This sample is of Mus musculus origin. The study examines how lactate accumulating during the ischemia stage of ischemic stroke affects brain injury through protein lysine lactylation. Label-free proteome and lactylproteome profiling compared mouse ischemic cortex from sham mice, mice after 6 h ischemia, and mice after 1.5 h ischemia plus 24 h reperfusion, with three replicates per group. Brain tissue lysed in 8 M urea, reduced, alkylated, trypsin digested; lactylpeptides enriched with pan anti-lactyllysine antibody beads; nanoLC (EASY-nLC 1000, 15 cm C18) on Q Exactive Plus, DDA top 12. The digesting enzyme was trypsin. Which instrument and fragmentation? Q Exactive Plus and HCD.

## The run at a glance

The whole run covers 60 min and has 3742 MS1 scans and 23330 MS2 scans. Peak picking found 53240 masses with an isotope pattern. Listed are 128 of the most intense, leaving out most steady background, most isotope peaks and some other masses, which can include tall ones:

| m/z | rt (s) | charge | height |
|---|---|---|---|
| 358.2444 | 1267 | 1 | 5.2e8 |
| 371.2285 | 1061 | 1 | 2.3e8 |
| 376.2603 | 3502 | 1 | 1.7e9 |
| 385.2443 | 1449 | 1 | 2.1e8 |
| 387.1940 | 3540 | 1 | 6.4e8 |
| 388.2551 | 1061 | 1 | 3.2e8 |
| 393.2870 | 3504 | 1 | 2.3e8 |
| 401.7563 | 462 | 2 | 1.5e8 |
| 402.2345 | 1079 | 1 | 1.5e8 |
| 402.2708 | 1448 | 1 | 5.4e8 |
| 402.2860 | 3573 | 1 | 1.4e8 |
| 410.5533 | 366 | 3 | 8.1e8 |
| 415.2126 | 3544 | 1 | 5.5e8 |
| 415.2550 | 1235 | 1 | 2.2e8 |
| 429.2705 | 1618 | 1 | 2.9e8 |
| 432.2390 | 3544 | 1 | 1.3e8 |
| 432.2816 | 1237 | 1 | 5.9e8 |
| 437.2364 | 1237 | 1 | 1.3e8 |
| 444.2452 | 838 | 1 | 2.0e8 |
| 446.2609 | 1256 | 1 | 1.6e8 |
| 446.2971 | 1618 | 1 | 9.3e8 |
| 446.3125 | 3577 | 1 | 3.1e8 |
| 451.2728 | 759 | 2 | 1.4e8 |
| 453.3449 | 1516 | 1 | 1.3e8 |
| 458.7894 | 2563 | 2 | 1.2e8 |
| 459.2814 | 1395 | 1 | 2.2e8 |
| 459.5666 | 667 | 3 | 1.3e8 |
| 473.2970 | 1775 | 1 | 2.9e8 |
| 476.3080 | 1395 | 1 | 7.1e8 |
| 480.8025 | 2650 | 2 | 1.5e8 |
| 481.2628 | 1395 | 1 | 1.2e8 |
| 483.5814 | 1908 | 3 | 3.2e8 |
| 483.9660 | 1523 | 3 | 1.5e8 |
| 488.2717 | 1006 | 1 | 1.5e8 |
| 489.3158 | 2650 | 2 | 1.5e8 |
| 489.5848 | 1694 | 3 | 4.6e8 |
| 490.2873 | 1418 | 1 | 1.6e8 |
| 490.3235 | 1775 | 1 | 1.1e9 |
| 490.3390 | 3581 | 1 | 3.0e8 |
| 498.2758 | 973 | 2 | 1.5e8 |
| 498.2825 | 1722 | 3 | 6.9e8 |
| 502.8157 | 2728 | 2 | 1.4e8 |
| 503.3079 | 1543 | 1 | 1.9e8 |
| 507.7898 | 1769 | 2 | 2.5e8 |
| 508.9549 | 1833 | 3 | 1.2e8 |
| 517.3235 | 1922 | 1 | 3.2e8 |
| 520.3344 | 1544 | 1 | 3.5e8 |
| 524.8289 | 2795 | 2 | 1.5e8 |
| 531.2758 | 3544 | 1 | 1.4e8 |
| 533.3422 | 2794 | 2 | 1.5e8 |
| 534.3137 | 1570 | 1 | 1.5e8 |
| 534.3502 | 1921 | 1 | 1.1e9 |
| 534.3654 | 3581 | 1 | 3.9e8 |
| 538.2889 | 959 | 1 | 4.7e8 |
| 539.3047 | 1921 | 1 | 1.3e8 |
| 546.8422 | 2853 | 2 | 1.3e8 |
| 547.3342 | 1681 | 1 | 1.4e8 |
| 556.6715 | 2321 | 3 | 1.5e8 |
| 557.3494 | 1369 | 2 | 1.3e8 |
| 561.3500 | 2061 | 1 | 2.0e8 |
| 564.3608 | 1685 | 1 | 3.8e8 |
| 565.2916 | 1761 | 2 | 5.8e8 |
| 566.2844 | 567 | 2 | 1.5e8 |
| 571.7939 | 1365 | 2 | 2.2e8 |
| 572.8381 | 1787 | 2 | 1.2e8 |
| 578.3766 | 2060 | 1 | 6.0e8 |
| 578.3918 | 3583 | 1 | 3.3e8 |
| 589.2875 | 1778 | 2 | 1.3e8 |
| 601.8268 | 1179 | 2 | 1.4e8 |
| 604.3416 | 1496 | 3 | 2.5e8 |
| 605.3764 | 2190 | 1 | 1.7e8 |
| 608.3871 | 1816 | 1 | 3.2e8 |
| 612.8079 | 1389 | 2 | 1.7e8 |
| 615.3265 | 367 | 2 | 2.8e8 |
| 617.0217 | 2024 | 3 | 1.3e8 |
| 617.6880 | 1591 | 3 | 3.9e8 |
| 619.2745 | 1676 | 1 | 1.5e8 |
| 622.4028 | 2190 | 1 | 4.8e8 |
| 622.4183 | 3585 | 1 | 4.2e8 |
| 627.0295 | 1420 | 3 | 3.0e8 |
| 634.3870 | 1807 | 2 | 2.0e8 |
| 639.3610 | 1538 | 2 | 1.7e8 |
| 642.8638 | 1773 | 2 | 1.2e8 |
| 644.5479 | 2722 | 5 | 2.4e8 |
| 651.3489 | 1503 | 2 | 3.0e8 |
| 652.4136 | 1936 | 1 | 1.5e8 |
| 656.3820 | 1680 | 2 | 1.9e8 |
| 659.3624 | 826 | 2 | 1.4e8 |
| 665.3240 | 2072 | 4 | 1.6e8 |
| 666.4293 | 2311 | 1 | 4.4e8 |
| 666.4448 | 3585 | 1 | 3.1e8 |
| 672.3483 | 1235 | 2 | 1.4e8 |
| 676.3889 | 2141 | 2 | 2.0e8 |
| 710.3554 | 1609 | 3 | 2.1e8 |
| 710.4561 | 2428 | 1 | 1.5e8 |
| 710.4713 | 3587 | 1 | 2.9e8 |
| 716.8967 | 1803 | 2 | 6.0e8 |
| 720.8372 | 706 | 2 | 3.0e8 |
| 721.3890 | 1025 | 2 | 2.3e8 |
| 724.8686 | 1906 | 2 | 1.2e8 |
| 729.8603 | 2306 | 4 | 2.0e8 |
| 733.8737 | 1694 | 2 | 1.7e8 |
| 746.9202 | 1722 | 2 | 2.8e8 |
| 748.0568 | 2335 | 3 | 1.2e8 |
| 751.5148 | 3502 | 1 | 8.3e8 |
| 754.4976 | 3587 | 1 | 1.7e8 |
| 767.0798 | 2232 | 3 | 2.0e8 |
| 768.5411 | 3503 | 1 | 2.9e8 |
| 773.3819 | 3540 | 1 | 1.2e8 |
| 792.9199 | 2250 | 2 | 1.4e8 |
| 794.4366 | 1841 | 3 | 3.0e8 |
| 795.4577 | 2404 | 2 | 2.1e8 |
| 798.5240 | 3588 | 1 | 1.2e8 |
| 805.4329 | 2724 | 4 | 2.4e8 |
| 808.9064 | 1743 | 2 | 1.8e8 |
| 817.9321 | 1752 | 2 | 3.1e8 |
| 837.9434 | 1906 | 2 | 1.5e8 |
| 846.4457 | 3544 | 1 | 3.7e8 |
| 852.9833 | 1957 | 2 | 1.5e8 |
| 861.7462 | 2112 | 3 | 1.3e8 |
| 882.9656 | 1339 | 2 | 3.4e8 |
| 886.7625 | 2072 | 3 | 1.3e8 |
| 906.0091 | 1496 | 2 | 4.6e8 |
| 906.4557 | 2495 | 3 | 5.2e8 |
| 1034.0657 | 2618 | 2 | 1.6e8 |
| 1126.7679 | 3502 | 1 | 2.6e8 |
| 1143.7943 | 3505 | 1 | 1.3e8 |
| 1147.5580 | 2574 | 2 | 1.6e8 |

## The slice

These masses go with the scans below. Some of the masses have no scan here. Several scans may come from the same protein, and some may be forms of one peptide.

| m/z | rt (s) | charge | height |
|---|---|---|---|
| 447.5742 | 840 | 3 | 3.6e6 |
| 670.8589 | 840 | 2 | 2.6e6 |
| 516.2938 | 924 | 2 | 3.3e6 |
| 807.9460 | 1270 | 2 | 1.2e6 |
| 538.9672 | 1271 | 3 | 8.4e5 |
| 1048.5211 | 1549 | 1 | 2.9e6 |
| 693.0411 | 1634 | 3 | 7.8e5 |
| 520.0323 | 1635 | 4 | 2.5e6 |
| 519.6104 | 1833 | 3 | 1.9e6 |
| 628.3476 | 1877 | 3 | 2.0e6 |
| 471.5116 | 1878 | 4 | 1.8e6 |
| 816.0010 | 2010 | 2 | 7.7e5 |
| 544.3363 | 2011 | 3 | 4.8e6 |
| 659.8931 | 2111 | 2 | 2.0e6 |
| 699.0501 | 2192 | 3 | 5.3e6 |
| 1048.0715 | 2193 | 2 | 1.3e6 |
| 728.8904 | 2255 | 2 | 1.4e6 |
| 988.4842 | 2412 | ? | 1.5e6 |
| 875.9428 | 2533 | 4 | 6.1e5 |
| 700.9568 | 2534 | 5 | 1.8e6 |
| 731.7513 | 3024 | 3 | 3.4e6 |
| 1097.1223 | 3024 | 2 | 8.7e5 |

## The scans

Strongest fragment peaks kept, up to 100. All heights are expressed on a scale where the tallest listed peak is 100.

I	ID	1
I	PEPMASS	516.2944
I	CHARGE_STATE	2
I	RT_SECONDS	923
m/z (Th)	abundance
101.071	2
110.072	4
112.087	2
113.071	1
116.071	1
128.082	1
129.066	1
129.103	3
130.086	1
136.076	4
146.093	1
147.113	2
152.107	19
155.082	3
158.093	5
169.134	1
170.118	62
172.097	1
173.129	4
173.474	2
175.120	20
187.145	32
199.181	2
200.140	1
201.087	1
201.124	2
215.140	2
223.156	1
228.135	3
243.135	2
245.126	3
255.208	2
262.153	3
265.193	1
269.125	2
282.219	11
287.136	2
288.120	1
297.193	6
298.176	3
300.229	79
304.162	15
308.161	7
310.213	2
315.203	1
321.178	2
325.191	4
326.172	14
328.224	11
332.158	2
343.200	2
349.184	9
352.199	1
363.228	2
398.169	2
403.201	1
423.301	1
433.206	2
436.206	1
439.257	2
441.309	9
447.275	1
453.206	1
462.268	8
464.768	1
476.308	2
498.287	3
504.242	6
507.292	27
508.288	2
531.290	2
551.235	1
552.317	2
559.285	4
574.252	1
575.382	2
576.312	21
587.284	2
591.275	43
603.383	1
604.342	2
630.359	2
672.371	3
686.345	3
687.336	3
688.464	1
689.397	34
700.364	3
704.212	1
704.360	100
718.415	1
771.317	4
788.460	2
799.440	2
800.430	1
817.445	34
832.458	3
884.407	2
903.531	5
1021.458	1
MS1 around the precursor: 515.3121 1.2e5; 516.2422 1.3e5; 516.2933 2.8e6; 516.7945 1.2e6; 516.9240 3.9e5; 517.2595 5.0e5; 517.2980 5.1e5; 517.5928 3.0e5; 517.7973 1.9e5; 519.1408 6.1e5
Candidates:
1. K[hydroxyisobutyryl]LLSAEER (0.90)
Peak identities:
ion	m/z
y1+	175.120
y2+	304.162
y3+	433.206
y4+	504.242
y5+	591.275
y6+	704.360
y7+	817.445
b2+	328.224
b3+	441.309
y1-NH3+	158.093
y2-NH3+	287.136
y5-NH3+	574.252
y6-H2O+	686.345
y6-NH3+	687.336
y7-H2O+	799.440
b2-H2O+	310.213
b3-H2O+	423.301
a1+	187.145
a2+	300.229
int LS-CO	173.129
int AE	201.087
int LS	201.124
int SAE	288.120
imm R-NH3	112.087

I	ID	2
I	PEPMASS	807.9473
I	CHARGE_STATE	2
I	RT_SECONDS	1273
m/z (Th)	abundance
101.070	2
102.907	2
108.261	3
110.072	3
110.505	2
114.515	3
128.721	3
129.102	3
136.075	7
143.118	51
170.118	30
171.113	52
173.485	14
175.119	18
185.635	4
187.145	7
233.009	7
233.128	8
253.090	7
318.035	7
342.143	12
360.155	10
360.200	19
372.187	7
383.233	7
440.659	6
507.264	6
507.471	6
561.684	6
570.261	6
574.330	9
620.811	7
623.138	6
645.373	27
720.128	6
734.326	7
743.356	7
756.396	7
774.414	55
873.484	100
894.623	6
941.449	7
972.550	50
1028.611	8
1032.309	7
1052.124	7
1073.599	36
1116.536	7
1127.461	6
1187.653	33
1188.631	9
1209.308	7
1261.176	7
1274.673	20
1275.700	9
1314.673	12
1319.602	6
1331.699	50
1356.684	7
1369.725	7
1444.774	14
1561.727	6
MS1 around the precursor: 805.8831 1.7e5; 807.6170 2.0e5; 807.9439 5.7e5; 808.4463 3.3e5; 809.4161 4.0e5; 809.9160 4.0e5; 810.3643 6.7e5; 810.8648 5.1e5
Candidates:
1. AVIGSNTVVEAK[hydroxyisobutyryl]GQR (0.90)
Peak identities:
ion	m/z
y1+	175.119
y3+	360.200
y4+	574.330
y5+	645.373
y6+	774.414
y7+	873.484
y8+	972.550
y9+	1073.599
y10+	1187.653
y11+	1274.673
y12+	1331.699
y13+	1444.774
b2+	171.113
y6-H2O+	756.396
y12-NH3+	1314.673
a2+	143.118
int GSNT	360.155
int IGSN	372.187
imm Q	101.070

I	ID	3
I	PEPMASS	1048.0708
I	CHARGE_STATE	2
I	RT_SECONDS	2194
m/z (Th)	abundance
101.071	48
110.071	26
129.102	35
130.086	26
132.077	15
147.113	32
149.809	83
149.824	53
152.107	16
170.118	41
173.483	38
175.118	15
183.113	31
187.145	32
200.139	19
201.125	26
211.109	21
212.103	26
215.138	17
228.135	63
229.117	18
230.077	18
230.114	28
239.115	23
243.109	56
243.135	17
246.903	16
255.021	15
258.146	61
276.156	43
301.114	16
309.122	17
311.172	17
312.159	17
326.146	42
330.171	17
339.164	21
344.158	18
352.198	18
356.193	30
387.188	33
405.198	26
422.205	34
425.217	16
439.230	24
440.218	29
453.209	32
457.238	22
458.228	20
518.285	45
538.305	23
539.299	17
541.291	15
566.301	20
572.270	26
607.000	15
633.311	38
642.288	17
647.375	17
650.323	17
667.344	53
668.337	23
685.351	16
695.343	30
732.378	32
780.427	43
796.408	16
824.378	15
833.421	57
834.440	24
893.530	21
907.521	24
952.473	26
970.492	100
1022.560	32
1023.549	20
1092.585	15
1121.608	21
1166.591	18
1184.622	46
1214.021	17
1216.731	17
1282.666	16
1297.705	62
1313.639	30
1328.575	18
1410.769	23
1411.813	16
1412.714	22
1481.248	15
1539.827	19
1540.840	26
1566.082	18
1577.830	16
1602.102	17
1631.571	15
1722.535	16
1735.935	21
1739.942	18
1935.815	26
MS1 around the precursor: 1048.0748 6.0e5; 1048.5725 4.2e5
Candidates:
1. INQTVEILK[hydroxyisobutyryl]HTVDIEEK (0.90)
Peak identities:
ion	m/z
y1+	147.113
y2+	276.156
y3+	405.198
y4+	518.285
y5+	633.311
y6+	732.378
y7+	833.421
y8+	970.492
y9+	1184.622
y10+	1297.705
y11+	1410.769
y12+	1539.827
y14+	1739.942
b2+	228.135
b3+	356.193
b4+	457.238
b6+	685.351
b13+	1577.830
y1-H2O+	129.102
y1-NH3+	130.086
y2-H2O+	258.146
y3-H2O+	387.188
y8-H2O+	952.473
y9-H2O+	1166.591
b2-NH3+	211.109
b3-NH3+	339.164
b4-H2O+	439.230
b4-NH3+	440.218
b5-H2O+	538.305
b6-H2O+	667.344
b6-NH3+	668.337
b7-H2O+	780.427
a2+	200.139
int TV-H2O	183.113
int TV	201.125
int QT-H2O	212.103
int EI-CO	215.138
int VE	229.117
int QT	230.114
int HT	239.115
int NQ	243.109
int EI	243.135
int NQT-H2O	326.146
int NQT	344.158
int K[hydroxyisobutyryl]H	352.198
int HTVD	453.209
int QTVE	458.228
imm Q	101.071
imm H	110.071
y12+ isotope	1540.840

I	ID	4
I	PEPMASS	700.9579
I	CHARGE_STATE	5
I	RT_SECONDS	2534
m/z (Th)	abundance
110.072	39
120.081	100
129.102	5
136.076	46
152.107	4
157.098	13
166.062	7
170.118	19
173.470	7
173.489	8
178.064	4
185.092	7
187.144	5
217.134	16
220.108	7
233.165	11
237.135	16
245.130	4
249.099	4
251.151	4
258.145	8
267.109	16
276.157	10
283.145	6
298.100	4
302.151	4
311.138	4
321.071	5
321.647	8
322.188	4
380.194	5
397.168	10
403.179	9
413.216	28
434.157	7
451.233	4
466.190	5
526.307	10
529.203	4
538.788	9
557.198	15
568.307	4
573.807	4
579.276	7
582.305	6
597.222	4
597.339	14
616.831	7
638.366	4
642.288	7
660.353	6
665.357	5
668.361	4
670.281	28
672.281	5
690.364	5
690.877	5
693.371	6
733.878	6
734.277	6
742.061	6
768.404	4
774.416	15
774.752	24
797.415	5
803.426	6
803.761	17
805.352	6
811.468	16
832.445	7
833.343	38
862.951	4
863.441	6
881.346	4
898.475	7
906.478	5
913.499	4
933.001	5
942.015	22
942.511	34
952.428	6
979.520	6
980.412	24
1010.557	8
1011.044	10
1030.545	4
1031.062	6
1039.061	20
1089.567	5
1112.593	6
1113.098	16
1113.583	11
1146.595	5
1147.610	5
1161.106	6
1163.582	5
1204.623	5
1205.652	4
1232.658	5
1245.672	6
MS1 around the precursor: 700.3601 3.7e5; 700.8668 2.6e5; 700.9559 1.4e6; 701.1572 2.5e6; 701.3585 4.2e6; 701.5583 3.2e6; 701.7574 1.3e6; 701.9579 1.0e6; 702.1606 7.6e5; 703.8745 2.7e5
Candidates:
1. VHC[Carbamidomethyl]C[Carbamidomethyl]LYFISPFGHGLRPVDVGFMK[hydroxyisobutyryl]ALHEK (0.90)
Peak identities:
ion	m/z
y2+	276.157
y3+	413.216
y4+	526.307
y5+	597.339
y6+	811.468
y7+	942.511
y8+	1089.567
y9+	1146.595
y9++	573.807
y10+	1245.672
y15++	913.499
y16++	942.015
y17++	1010.557
y18++	1039.061
y19++	1112.593
y19+++	742.061
y20++	1161.106
y20+++	774.416
y21++	1204.623
y21+++	803.426
b2+	237.135
b3+	397.168
b4+	557.198
b5+	670.281
b6+	833.343
b7+	980.412
y1-H2O+	129.102
y2-H2O+	258.145
y16-H2O++	933.001
y18-NH3++	1030.545
a4+	529.203
a5+	642.288
a6+	805.352
int VG	157.098
int SP	185.092
int PF-CO	217.134
int PF	245.130
int HE-H2O	249.099
int LH	251.151
int HE	267.109
int YF-CO	283.145
int HC[Carbamidomethyl]	298.100
int PFG	302.151
int YF	311.138
int C[Carbamidomethyl]C[Carbamidomethyl]	321.071
int ALH	322.188
int LHE	380.194
int C[Carbamidomethyl]C[Carbamidomethyl]L	434.157
int ALHE	451.233
int C[Carbamidomethyl]C[Carbamidomethyl]LY	597.222
imm H	110.072
imm F	120.081
imm Y	136.076
y20+++ isotope	774.752
y21+++ isotope	803.761

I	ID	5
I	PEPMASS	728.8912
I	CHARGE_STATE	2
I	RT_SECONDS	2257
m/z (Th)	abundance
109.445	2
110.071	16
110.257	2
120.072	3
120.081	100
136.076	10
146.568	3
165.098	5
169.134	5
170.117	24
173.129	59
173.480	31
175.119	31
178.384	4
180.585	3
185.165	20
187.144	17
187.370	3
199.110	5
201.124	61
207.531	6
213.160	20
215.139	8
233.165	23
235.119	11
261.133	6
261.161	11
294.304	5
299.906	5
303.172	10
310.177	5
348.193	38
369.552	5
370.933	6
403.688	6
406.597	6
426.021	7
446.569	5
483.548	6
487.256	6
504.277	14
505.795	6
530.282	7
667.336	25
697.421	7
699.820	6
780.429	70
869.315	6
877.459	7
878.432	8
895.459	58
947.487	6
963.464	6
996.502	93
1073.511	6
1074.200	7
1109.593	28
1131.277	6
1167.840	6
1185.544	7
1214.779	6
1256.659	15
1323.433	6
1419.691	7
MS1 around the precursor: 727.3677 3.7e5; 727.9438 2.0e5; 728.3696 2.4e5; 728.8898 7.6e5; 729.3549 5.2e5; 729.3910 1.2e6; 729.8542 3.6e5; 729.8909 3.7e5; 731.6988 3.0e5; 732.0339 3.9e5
Candidates:
1. SLFLTDLYK[hydroxyisobutyryl]DR (0.90)
Peak identities:
ion	m/z
y1+	175.119
y3+	504.277
y4+	667.336
y5+	780.429
y6+	895.459
y7+	996.502
y8+	1109.593
y9+	1256.659
b2+	201.124
b3+	348.193
y3-NH3+	487.256
y6-NH3+	878.432
a2+	173.129
int LT-CO	187.144
int LT	215.139
int LF-CO	233.165
int LF	261.161
imm F	120.081
imm Y	136.076

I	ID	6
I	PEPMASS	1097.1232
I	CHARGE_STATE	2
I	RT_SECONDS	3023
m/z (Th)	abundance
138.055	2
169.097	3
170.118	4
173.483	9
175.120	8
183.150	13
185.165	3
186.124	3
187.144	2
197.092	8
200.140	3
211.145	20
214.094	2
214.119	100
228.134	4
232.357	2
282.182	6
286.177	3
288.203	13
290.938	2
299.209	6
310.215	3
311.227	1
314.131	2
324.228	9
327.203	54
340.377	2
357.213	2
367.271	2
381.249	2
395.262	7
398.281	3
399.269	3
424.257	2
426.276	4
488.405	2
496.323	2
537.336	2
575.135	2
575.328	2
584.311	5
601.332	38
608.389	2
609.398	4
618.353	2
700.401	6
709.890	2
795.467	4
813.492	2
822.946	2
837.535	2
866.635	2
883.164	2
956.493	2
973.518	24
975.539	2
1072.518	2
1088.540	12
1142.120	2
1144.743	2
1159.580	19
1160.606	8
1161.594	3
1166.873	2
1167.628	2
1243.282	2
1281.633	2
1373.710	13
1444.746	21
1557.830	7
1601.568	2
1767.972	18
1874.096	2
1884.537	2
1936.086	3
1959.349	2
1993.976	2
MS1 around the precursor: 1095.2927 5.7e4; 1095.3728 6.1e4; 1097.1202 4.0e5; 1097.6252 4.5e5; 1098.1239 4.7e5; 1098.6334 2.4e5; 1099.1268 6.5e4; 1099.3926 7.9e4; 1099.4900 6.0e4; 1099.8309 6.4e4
Candidates:
1. VNIVPLIAK[hydroxyisobutyryl]ADC[Carbamidomethyl]LVPSEIR (0.90)
Peak identities:
ion	m/z
y1+	175.120
y2+	288.203
y5+	601.332
y6+	700.401
y7+	813.492
y8+	973.518
y9+	1088.540
y10+	1159.580
y11+	1373.710
y12+	1444.746
y13+	1557.830
y15+	1767.972
b2+	214.119
b3+	327.203
b4+	426.276
y5-NH3+	584.311
y7-H2O+	795.467
y8-NH3+	956.493
b2-NH3+	197.092
a2+	186.124
a3+	299.209
int PL-CO	183.150
int NI-CO	200.140
int PL	211.145
int NI	228.134
int AK[hydroxyisobutyryl]	286.177
int IVP	310.215
int PLI	324.228
int AK[hydroxyisobutyryl]A	357.213
int NIVP	424.257
int PLIAK[hydroxyisobutyryl]	609.398

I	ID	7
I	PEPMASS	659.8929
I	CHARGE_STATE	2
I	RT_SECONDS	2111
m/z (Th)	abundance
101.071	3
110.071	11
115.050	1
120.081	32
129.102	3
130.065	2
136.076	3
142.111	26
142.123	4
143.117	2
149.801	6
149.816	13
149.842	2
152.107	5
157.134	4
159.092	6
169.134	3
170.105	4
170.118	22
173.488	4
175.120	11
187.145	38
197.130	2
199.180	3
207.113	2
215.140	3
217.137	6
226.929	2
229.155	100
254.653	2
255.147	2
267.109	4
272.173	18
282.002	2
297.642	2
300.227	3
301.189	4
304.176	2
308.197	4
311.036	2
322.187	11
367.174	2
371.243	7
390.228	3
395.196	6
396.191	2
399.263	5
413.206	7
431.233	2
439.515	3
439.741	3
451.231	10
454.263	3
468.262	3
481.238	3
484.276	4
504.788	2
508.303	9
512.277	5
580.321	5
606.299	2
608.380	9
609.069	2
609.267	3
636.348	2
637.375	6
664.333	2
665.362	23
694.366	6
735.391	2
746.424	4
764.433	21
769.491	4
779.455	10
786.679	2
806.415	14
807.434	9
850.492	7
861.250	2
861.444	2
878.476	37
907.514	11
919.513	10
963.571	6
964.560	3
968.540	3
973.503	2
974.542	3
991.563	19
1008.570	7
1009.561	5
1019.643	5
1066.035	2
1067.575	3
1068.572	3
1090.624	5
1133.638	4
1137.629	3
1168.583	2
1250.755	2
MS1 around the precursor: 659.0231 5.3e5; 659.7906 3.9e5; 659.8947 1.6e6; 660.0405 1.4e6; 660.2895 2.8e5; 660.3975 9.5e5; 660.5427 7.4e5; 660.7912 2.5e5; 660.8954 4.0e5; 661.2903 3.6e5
Candidates:
1. ALHEK[hydroxyisobutyryl]VNIVPL (0.90)
Peak identities:
ion	m/z
y2+	229.155
b3+	322.187
b4+	451.231
b5+	665.362
b6+	764.433
b7+	878.476
b7++	439.741
b8+	991.563
b9+	1090.624
b3-H2O+	304.176
b6-H2O+	746.424
b7-NH3+	861.444
b7-NH3++	431.233
b8-NH3+	974.542
a2+	157.134
a8+	963.571
int HEK[hydroxyisobutyryl]	481.238
imm H	110.071

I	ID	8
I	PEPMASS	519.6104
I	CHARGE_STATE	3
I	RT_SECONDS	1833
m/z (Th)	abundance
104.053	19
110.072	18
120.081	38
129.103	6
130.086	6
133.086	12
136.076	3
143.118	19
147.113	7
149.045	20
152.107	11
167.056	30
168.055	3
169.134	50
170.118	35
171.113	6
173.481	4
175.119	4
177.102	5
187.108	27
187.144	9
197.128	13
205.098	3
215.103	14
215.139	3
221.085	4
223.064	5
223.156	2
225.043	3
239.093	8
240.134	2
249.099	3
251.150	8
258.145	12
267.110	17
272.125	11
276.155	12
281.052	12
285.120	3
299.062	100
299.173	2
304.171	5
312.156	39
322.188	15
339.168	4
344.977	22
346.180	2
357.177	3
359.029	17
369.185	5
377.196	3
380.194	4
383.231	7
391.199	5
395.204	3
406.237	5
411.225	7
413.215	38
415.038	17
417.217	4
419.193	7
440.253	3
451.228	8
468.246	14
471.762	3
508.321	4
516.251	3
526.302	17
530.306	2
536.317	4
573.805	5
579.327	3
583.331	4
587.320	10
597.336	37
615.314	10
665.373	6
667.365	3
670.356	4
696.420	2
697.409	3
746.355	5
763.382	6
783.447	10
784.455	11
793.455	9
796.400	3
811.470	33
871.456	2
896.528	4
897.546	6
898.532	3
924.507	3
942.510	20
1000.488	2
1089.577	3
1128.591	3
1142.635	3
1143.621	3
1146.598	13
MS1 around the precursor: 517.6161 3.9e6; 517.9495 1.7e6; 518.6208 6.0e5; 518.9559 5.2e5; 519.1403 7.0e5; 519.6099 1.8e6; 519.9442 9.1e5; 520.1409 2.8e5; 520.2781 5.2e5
Against scan 4, this peptide measures about 1943.94 Da lighter. The peaks in common include scan 4's y3+, y4+, y5+, y6+, y7+, y8+, y9+ and y9++.
Candidates:
1. PVDVGFMK[hydroxyisobutyryl]ALHEK (0.90)
Peak identities:
ion	m/z
y1+	147.113
y2+	276.155
y3+	413.215
y4+	526.302
y5+	597.336
y5++	299.173
y6+	811.470
y6++	406.237
y7+	942.510
y7++	471.762
y8+	1089.577
y9+	1146.598
y9++	573.805
b2+	197.128
b3+	312.156
b4+	411.225
b5+	468.246
b6+	615.314
b7+	746.355
y1-H2O+	129.103
y1-NH3+	130.086
y2-H2O+	258.145
y3-H2O+	395.204
y5-H2O+	579.327
y6-H2O+	793.455
y7-H2O+	924.507
y9-H2O+	1128.591
a2+	169.134
a4+	383.231
a5+	440.253
a6+	587.320
int GF-CO	177.102
int VD-CO	187.108
int GF	205.098
int VD	215.103
int LH-CO	223.156
int HE-H2O	249.099
int LH	251.150
int HE	267.110
int DVG	272.125
int ALH	322.188
int MK[hydroxyisobutyryl]	346.180
int LHE	380.194
int MK[hydroxyisobutyryl]A	417.217
int DVGF	419.193
int ALHE	451.228
int K[hydroxyisobutyryl]ALH	536.317
imm M	104.053
imm H	110.072
imm F	120.081

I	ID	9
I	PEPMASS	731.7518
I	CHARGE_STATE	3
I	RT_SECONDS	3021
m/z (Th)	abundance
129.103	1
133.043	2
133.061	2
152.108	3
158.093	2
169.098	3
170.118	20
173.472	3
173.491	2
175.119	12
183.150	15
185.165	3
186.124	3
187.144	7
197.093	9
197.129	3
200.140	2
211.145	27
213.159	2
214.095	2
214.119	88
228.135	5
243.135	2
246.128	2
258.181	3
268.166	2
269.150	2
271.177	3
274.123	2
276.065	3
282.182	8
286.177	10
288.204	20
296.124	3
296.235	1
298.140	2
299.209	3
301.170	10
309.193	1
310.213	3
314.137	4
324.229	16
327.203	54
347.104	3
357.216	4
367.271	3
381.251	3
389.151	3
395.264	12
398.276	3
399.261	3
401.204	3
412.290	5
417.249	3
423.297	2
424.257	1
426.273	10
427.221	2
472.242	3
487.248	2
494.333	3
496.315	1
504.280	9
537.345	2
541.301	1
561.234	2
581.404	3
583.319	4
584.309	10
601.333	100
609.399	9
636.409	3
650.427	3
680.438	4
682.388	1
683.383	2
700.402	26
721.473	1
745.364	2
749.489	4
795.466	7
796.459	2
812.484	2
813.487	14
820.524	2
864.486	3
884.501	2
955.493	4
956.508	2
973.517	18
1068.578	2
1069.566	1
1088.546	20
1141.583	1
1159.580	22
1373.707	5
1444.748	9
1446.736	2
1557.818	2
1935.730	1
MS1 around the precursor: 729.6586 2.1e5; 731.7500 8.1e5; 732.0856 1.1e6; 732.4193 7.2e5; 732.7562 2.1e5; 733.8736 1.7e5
Same neutral mass as scan 6, at another charge and at about the same time. The peaks in common include that scan's y5+, y6+, y7+, y8+, y9+, y10+, y11+ and y12+.
Candidates:
1. VNIVPLIAK[hydroxyisobutyryl]ADC[Carbamidomethyl]LVPSEIR (0.90)
Peak identities:
ion	m/z
y1+	175.119
y2+	288.204
y3+	417.249
y4+	504.280
y5+	601.333
y5++	301.170
y6+	700.402
y7+	813.487
y8+	973.517
y9+	1088.546
y10+	1159.580
y11+	1373.707
y12+	1444.748
b2+	214.119
b3+	327.203
b4+	426.273
b6+	636.409
b7+	749.489
b8+	820.524
y1-NH3+	158.093
y2-NH3+	271.177
y4-NH3+	487.248
y5-H2O+	583.319
y5-NH3+	584.309
y6-H2O+	682.388
y7-NH3+	796.459
b2-NH3+	197.093
b3-H2O+	309.193
a2+	186.124
a3+	299.209
a4+	398.276
int PL-CO	183.150
int IV-CO	185.165
int VP	197.129
int NI-CO	200.140
int PL	211.145
int IV	213.159
int NI	228.135
int EI	243.135
int C[Carbamidomethyl]L-CO	246.128
int AK[hydroxyisobutyryl]-CO	258.181
int C[Carbamidomethyl]L	274.123
int DC[Carbamidomethyl]	276.065
int AK[hydroxyisobutyryl]	286.177
int PSE-H2O	296.124
int IVP	310.213
int PSE	314.137
int PLI	324.229
int ADC[Carbamidomethyl]	347.104
int AK[hydroxyisobutyryl]A	357.216
int DC[Carbamidomethyl]L	389.151
int PLIA	395.264
int IAK[hydroxyisobutyryl]	399.261
int K[hydroxyisobutyryl]AD	401.204
int IVPL	423.297
int NIVP	424.257
int PSEI	427.221
int AK[hydroxyisobutyryl]AD	472.242
int K[hydroxyisobutyryl]ADC[Carbamidomethyl]	561.234
int PLIAK[hydroxyisobutyryl]	609.399
int PLIAK[hydroxyisobutyryl]A	680.438
imm C(cam)	133.043

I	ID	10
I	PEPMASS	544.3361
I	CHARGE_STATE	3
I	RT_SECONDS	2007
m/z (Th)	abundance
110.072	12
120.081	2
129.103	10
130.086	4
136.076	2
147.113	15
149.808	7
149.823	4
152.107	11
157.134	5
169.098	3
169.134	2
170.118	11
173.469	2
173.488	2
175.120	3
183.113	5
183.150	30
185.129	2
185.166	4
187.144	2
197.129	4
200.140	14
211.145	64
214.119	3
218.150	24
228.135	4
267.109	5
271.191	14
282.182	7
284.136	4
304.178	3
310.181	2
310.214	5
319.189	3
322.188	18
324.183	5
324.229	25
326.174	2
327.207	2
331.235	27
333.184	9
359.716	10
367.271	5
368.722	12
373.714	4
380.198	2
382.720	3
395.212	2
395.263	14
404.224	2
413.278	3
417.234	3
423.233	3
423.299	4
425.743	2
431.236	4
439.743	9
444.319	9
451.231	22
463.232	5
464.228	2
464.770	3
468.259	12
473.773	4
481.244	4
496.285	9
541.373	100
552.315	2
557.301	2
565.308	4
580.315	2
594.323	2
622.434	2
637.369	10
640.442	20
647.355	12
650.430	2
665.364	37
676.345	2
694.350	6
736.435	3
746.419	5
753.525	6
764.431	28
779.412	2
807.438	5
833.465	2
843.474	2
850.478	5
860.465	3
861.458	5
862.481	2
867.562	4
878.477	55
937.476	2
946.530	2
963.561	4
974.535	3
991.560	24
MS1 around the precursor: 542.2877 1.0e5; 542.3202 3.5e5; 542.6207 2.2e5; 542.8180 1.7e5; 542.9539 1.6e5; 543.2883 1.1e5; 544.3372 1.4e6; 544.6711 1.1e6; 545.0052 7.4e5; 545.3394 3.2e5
Relative to scan 7, the neutral mass is about 312.22 Da heavier. Shared peaks include that scan's b3+, b4+, b5+, b6+, b7+, b7++ and b8+. Shifted by that mass: that scan's y2+ to 541.373 (y5+ here).
Candidates:
1. ALHEK[hydroxyisobutyryl]VNIVPLIAK (0.90)
Peak identities:
ion	m/z
y1+	147.113
y2+	218.150
y3+	331.235
y4+	444.319
y5+	541.373
y5++	271.191
y6+	640.442
y7+	753.525
y8+	867.562
b2+	185.129
b3+	322.188
b4+	451.231
b5+	665.364
b5++	333.184
b6+	764.431
b6++	382.720
b7+	878.477
b7++	439.743
b8+	991.560
b8++	496.285
y1-H2O+	129.103
y1-NH3+	130.086
y2-H2O+	200.140
b3-H2O+	304.178
b5-H2O+	647.355
b5-H2O++	324.183
b6-H2O+	746.419
b6-H2O++	373.714
b7-H2O+	860.465
b8-NH3+	974.535
a2+	157.134
a4+	423.233
a5+	637.369
a6+	736.435
a7+	850.478
a8+	963.561
int VP-CO	169.134
int PL-CO	183.150
int VP	197.129
int PL	211.145
int VN	214.119
int NI	228.135
int HE	267.109
int IVP	310.214
int PLI	324.229
int VNI	327.207
int IVPL	423.299
int HEK[hydroxyisobutyryl]-H2O	463.232
int HEK[hydroxyisobutyryl]	481.244
int HEK[hydroxyisobutyryl]V	580.315
int LHEK[hydroxyisobutyryl]	594.323
imm H	110.072

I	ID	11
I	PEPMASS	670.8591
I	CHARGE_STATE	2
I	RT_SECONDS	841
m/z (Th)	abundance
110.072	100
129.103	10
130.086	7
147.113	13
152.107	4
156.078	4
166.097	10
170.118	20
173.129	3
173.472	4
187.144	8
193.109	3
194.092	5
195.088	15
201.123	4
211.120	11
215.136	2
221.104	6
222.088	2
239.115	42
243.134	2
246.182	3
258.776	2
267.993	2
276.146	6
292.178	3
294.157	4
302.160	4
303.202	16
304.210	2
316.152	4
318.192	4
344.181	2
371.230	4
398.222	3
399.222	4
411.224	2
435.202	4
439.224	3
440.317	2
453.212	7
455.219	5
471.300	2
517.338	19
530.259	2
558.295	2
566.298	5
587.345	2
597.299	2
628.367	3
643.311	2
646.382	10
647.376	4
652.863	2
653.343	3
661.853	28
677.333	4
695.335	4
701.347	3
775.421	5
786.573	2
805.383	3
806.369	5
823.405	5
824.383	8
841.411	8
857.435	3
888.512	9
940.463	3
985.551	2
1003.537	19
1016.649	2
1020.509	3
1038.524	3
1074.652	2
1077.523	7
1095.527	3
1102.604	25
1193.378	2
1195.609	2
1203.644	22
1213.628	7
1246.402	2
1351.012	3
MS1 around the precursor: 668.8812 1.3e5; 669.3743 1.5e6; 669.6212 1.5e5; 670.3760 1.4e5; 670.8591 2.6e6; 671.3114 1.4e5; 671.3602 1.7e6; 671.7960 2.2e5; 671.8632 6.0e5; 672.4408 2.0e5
Candidates:
1. HTVDIEEK[hydroxyisobutyryl]GVK (0.90)
Peak identities:
ion	m/z
y1+	147.113
y2+	246.182
y3+	303.202
y4+	517.338
y5+	646.382
y6+	775.421
y7+	888.512
y8+	1003.537
y9+	1102.604
y10+	1203.644
b2+	239.115
b4+	453.212
b5+	566.298
b6+	695.335
b7+	824.383
b8+	1038.524
b9+	1095.527
y1-H2O+	129.103
y1-NH3+	130.086
y5-H2O+	628.367
b2-H2O+	221.104
b4-H2O+	435.202
b6-H2O+	677.333
b7-H2O+	806.369
b8-H2O+	1020.509
b9-H2O+	1077.523
a2+	211.120
p-H2O++	661.853
int TV-CO	173.129
int TV	201.123
int IE	243.134
int TVD	316.152
int EK[hydroxyisobutyryl]	344.181
int K[hydroxyisobutyryl]GV	371.230
imm H	110.072

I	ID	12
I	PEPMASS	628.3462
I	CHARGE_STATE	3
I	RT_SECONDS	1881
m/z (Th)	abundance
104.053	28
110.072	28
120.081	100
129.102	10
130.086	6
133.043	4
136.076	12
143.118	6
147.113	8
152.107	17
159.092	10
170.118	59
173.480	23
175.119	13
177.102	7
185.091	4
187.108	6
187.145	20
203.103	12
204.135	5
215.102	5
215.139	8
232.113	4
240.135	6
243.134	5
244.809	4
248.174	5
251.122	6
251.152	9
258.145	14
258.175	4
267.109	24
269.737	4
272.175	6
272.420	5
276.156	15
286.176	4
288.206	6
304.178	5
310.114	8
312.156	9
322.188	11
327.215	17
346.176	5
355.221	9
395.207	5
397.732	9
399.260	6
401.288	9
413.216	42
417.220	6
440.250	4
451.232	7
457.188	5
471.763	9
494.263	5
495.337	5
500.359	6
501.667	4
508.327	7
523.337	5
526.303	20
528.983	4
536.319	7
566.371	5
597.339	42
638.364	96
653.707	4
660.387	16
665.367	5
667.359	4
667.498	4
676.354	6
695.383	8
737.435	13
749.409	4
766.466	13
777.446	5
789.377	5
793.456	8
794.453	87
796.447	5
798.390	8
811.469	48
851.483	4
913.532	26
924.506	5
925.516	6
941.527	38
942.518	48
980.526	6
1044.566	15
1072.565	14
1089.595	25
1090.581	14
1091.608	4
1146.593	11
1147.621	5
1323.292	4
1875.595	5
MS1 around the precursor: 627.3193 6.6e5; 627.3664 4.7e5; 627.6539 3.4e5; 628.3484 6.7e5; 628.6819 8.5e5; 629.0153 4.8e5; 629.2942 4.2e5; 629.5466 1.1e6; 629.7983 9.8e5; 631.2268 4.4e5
Compared with scan 8, this peptide measures about 326.21 Da heavier. Recurring here: scan 8's y2+, y3+, y4+, y5+, y6+, y7+, y7++ and y9+. Shifted by that mass: scan 8's b2+ to 523.337 (b5+ here), b3+ to 638.364 (b6+ here), b4+ to 737.435 (b7+ here), b5+ to 794.453 (b8+ here), b6+ to 941.527 (b9+ here).
Candidates:
1. GLRPVDVGFMK[hydroxyisobutyryl]ALHEK (0.90)
Peak identities:
ion	m/z
y1+	147.113
y2+	276.156
y3+	413.216
y4+	526.303
y5+	597.339
y6+	811.469
y7+	942.518
y7++	471.763
y9+	1146.593
b3+	327.215
b5+	523.337
b6+	638.364
b7+	737.435
b8+	794.453
b8++	397.732
b9+	941.527
b10+	1072.565
y1-H2O+	129.102
y1-NH3+	130.086
y2-H2O+	258.145
y3-H2O+	395.207
y6-H2O+	793.456
b9-NH3+	924.506
a2+	143.118
a8+	766.466
a9+	913.532
a10+	1044.566
int VD-CO	187.108
int VD	215.102
int LH	251.152
int HE	267.109
int K[hydroxyisobutyryl]A	286.176
int PVD	312.156
int ALH	322.188
int K[hydroxyisobutyryl]AL	399.260
int MK[hydroxyisobutyryl]A	417.220
int ALHE	451.232
int K[hydroxyisobutyryl]ALH	536.319
imm M	104.053
imm H	110.072
imm F	120.081
b9-NH3+ isotope	925.516

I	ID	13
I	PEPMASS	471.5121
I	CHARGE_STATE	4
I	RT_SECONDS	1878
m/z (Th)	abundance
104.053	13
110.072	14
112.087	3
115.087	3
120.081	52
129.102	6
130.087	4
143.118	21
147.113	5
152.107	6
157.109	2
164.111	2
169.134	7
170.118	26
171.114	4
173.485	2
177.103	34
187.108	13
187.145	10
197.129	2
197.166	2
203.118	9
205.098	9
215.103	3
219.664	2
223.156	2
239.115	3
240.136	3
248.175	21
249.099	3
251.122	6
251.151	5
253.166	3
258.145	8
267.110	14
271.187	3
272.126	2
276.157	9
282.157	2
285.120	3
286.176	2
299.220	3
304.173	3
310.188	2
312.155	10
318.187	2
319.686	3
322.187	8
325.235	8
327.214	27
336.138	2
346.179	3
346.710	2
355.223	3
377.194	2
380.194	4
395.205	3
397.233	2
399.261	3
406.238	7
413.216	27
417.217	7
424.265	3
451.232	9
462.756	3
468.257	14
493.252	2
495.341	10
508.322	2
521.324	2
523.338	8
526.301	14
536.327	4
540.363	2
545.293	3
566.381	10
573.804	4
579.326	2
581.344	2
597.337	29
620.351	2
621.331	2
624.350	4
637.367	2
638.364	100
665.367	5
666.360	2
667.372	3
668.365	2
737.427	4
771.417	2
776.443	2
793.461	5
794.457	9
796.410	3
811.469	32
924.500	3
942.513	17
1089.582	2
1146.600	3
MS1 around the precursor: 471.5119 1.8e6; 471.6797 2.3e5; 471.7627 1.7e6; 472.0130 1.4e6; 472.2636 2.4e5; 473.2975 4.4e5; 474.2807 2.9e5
The same neutral mass as scan 12, in a different charge state and at about the same time. Recurring here: scan 12's y1+, y2+, y3+, y4+, y5+, y6+, y7+ and y9+.
Candidates:
1. GLRPVDVGFMK[hydroxyisobutyryl]ALHEK (0.90)
Peak identities:
ion	m/z
y1+	147.113
y2+	276.157
y3+	413.216
y4+	526.301
y5+	597.337
y6+	811.469
y6++	406.238
y7+	942.513
y8+	1089.582
y8++	545.293
y9+	1146.600
y9++	573.804
b2+	171.114
b3+	327.214
b3++	164.111
b4+	424.265
b5+	523.338
b6+	638.364
b6++	319.686
b7+	737.427
b8+	794.457
y1-H2O+	129.102
y1-NH3+	130.087
y2-H2O+	258.145
y3-H2O+	395.205
y5-H2O+	579.326
y6-H2O+	793.461
y6-H2O++	397.233
b3-NH3+	310.188
b5-H2O++	253.166
b6-H2O+	620.351
b6-NH3+	621.331
b8-H2O+	776.443
b9-NH3+	924.500
b9-NH3++	462.756
a2+	143.118
a3+	299.220
a5+	495.341
int PV-CO	169.134
int GF-CO	177.103
int VD-CO	187.108
int PV	197.129
int GF	205.098
int VD	215.103
int LH-CO	223.156
int HE-CO	239.115
int HE-H2O	249.099
int LH	251.151
int HE	267.110
int DVG	272.126
int K[hydroxyisobutyryl]A	286.176
int PVD	312.155
int MK[hydroxyisobutyryl]-CO	318.187
int ALH	322.187
int GFM	336.138
int MK[hydroxyisobutyryl]	346.179
int LHE	380.194
int K[hydroxyisobutyryl]AL	399.261
int MK[hydroxyisobutyryl]A	417.217
int ALHE	451.232
int RPVD	468.257
int FMK[hydroxyisobutyryl]	493.252
imm M	104.053
imm H	110.072
imm R-NH3	112.087
imm F	120.081

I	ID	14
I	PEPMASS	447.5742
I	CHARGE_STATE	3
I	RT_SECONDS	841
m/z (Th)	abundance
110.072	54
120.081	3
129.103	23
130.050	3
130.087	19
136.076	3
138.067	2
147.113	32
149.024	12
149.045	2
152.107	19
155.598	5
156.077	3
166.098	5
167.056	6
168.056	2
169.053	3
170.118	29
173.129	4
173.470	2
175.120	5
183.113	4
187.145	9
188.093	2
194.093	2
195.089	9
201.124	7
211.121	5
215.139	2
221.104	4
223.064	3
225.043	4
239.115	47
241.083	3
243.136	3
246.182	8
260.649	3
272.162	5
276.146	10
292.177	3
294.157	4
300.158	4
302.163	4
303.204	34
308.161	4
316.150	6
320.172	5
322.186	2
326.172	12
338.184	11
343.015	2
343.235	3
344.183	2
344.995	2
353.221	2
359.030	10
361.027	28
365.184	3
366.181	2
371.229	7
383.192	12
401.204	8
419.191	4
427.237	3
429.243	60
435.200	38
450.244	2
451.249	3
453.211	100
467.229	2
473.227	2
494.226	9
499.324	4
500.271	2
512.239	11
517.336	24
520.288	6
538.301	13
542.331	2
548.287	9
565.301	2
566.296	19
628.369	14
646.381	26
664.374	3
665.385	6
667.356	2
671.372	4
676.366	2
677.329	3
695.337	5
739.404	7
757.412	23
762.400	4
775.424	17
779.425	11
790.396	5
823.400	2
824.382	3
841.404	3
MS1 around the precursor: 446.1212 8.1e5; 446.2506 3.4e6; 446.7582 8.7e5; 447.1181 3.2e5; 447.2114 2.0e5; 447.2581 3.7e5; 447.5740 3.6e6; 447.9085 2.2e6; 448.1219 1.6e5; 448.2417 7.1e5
The same neutral mass as scan 11, in a different charge state and at about the same time. Recurring here: scan 11's b6+, b7+, y1+, y2+, y3+, y4+, y5+ and y6+.
Candidates:
1. HTVDIEEK[hydroxyisobutyryl]GVK (0.90)
Peak identities:
ion	m/z
y1+	147.113
y2+	246.182
y3+	303.204
y3++	152.107
y4+	517.336
y5+	646.381
y6+	775.424
b2+	239.115
b3+	338.184
b4+	453.211
b5+	566.296
b6+	695.337
b7+	824.382
y1-H2O+	129.103
y1-NH3+	130.087
y4-H2O+	499.324
y5-H2O+	628.369
y6-H2O+	757.412
b2-H2O+	221.104
b3-H2O+	320.172
b4-H2O+	435.200
b5-H2O+	548.287
b6-H2O+	677.329
a2+	211.121
a5+	538.301
int TV-CO	173.129
int TV-H2O	183.113
int TV	201.124
int IE-CO	215.139
int IE	243.136
int K[hydroxyisobutyryl]G	272.162
int TVD	316.150
int EK[hydroxyisobutyryl]-H2O	326.172
int EK[hydroxyisobutyryl]	344.183
int K[hydroxyisobutyryl]GV	371.229
int EK[hydroxyisobutyryl]G-H2O	383.192
int EK[hydroxyisobutyryl]G	401.204
int EEK[hydroxyisobutyryl]	473.227
int EK[hydroxyisobutyryl]GV	500.271
imm H	110.072

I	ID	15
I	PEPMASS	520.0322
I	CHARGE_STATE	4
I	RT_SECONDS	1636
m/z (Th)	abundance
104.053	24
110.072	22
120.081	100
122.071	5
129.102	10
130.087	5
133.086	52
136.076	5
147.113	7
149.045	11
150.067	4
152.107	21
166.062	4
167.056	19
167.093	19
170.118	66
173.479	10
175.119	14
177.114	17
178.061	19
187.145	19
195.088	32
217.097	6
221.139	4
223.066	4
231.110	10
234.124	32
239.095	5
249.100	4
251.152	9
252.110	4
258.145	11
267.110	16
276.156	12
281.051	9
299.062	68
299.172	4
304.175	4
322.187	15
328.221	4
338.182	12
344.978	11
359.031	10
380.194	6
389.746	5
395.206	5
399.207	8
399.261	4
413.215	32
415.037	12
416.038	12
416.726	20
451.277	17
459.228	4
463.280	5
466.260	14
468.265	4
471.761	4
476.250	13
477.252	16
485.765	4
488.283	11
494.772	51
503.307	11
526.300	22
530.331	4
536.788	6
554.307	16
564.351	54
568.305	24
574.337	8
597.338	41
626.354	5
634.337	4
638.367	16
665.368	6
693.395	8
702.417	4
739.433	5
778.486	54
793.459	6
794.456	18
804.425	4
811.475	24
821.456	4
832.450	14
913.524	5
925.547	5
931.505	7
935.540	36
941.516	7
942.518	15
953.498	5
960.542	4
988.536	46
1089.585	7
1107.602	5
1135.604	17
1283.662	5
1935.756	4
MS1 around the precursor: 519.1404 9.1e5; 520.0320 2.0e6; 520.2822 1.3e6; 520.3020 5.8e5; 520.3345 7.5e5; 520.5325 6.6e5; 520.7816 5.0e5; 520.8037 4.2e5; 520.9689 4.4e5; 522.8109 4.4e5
Against scan 13, this peptide measures about 194.08 Da heavier. The peaks in common include that scan's y1+, y2+, y3+, y4+, y5+, y6+, y7+ and y8+. Moved by the same mass, divided by the ion's charge: that scan's b6+ to 832.450 (b8+ here), b6++ to 416.726 (b8++ here), b7+ to 931.505 (b9+ here), b8+ to 988.536 (b10+ here).
Candidates:
1. GHGLRPVDVGFMK[hydroxyisobutyryl]ALHEK (0.90)
Peak identities:
ion	m/z
y1+	147.113
y2+	276.156
y3+	413.215
y4+	526.300
y5+	597.338
y5++	299.172
y6+	811.475
y7+	942.518
y7++	471.761
y8+	1089.585
b2+	195.088
b3+	252.110
b8+	832.450
b8++	416.726
b9+	931.505
b9++	466.260
b10+	988.536
b10++	494.772
b11+	1135.604
b11++	568.305
y1-H2O+	129.102
y1-NH3+	130.087
y2-H2O+	258.145
y3-H2O+	395.206
y6-H2O+	793.459
b10-H2O++	485.765
a2+	167.093
a10+	960.542
a11+	1107.602
int HE-H2O	249.100
int LH	251.152
int HE	267.110
int ALH	322.187
int LHE	380.194
int K[hydroxyisobutyryl]AL	399.261
imm M	104.053
imm H	110.072
imm F	120.081

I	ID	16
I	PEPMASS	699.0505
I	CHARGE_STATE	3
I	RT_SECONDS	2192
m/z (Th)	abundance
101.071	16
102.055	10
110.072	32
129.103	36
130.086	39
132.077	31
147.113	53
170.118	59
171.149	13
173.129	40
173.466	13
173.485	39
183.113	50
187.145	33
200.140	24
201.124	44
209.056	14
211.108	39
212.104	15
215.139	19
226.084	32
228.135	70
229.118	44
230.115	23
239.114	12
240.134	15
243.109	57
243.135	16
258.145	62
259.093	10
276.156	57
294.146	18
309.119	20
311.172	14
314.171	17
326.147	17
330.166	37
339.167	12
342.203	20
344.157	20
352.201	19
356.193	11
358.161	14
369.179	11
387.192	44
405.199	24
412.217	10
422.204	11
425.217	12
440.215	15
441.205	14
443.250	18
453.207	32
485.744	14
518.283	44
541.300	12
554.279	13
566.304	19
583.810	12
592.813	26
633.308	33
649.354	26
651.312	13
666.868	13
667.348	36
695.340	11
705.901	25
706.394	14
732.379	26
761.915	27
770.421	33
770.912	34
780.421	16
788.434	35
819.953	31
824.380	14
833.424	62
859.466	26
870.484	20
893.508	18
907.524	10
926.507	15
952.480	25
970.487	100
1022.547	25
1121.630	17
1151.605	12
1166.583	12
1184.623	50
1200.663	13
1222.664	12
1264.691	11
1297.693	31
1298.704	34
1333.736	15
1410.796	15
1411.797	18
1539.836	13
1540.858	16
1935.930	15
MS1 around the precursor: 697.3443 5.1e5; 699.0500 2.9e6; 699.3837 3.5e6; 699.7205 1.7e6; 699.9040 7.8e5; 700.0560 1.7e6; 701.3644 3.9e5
Same neutral mass as scan 3, at another charge and at about the same time. The peaks in common include that scan's y5+, y6+, y7+, y8+, y9+, y10+, y11+ and y12+.
Candidates:
1. INQTVEILK[hydroxyisobutyryl]HTVDIEEK (0.90)
Peak identities:
ion	m/z
y1+	147.113
y2+	276.156
y3+	405.199
y4+	518.283
y5+	633.308
y6+	732.379
y7+	833.424
y8+	970.487
y8++	485.744
y9+	1184.623
y9++	592.813
y10+	1297.693
y10++	649.354
y11+	1410.796
y11++	705.901
y12+	1539.836
y12++	770.421
y13++	819.953
y14++	870.484
b2+	228.135
b3+	356.193
y1-H2O+	129.103
y1-NH3+	130.086
y2-H2O+	258.145
y3-H2O+	387.192
y8-H2O+	952.480
y9-H2O++	583.810
y12-NH3++	761.915
b2-NH3+	211.108
b3-NH3+	339.167
b4-NH3+	440.215
b6-H2O+	667.348
b7-H2O+	780.421
b8-H2O+	893.508
a2+	200.140
int TV-CO	173.129
int TV-H2O	183.113
int TV	201.124
int QT-H2O	212.104
int EI-CO	215.139
int VE	229.118
int QT	230.115
int HT	239.114
int NQ	243.109
int EI	243.135
int EE	259.093
int NQT-H2O	326.147
int TVE	330.166
int VEI	342.203
int NQT	344.157
int K[hydroxyisobutyryl]H	352.201
int DIE	358.161
int TVEI	443.250
int HTVD	453.207
imm Q	101.071
imm E	102.055
imm H	110.072
y10+ isotope	1298.704
y11+ isotope	1411.797

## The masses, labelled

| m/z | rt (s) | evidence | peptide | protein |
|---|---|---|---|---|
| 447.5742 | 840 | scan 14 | HTVDIEEK[hydroxyisobutyryl]GVK | Septin5 |
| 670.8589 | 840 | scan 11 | HTVDIEEK[hydroxyisobutyryl]GVK | Septin5 |
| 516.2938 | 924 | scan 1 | K[hydroxyisobutyryl]LLSAEER | Septin5 |
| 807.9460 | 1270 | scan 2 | AVIGSNTVVEAK[hydroxyisobutyryl]GQR | Septin5 |
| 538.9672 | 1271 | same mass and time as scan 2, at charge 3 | AVIGSNTVVEAK[hydroxyisobutyryl]GQR | Septin5 |
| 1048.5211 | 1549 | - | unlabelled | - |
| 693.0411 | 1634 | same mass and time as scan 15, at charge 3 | GHGLRPVDVGFMK[hydroxyisobutyryl]ALHEK | Septin5 |
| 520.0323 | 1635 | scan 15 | GHGLRPVDVGFMK[hydroxyisobutyryl]ALHEK | Septin5 |
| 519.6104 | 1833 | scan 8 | PVDVGFMK[hydroxyisobutyryl]ALHEK | Septin5 |
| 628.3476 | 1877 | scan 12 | GLRPVDVGFMK[hydroxyisobutyryl]ALHEK | Septin5 |
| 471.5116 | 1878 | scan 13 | GLRPVDVGFMK[hydroxyisobutyryl]ALHEK | Septin5 |
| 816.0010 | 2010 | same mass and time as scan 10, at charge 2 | ALHEK[hydroxyisobutyryl]VNIVPLIAK | Septin5 |
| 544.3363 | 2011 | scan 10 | ALHEK[hydroxyisobutyryl]VNIVPLIAK | Septin5 |
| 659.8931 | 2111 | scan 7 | ALHEK[hydroxyisobutyryl]VNIVPL | Septin5 |
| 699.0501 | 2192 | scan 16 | INQTVEILK[hydroxyisobutyryl]HTVDIEEK | Septin5 |
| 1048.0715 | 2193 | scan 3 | INQTVEILK[hydroxyisobutyryl]HTVDIEEK | Septin5 |
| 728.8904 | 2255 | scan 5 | SLFLTDLYK[hydroxyisobutyryl]DR | Septin5 |
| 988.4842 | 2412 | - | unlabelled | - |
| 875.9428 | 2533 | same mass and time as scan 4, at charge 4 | VHC[Carbamidomethyl]C[Carbamidomethyl]LYFISPFGHGLRPVDVGFMK[hydroxyisobutyryl]ALHEK | Septin5 |
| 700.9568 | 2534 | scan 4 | VHC[Carbamidomethyl]C[Carbamidomethyl]LYFISPFGHGLRPVDVGFMK[hydroxyisobutyryl]ALHEK | Septin5 |
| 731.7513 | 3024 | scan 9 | VNIVPLIAK[hydroxyisobutyryl]ADC[Carbamidomethyl]LVPSEIR | Septin5 |
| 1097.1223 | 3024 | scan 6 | VNIVPLIAK[hydroxyisobutyryl]ADC[Carbamidomethyl]LVPSEIR | Septin5 |

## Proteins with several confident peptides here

- Scans 1, 2, 3, 4, 5, 6, 7, 8, 9, 10, 11, 12, 13, 14, 15 and 16: 12 peptides of Septin-5 (Septin5, Q9Z2Q6). These scans cover residues 63-101, 153-200 and 245-259 of its 369 residues.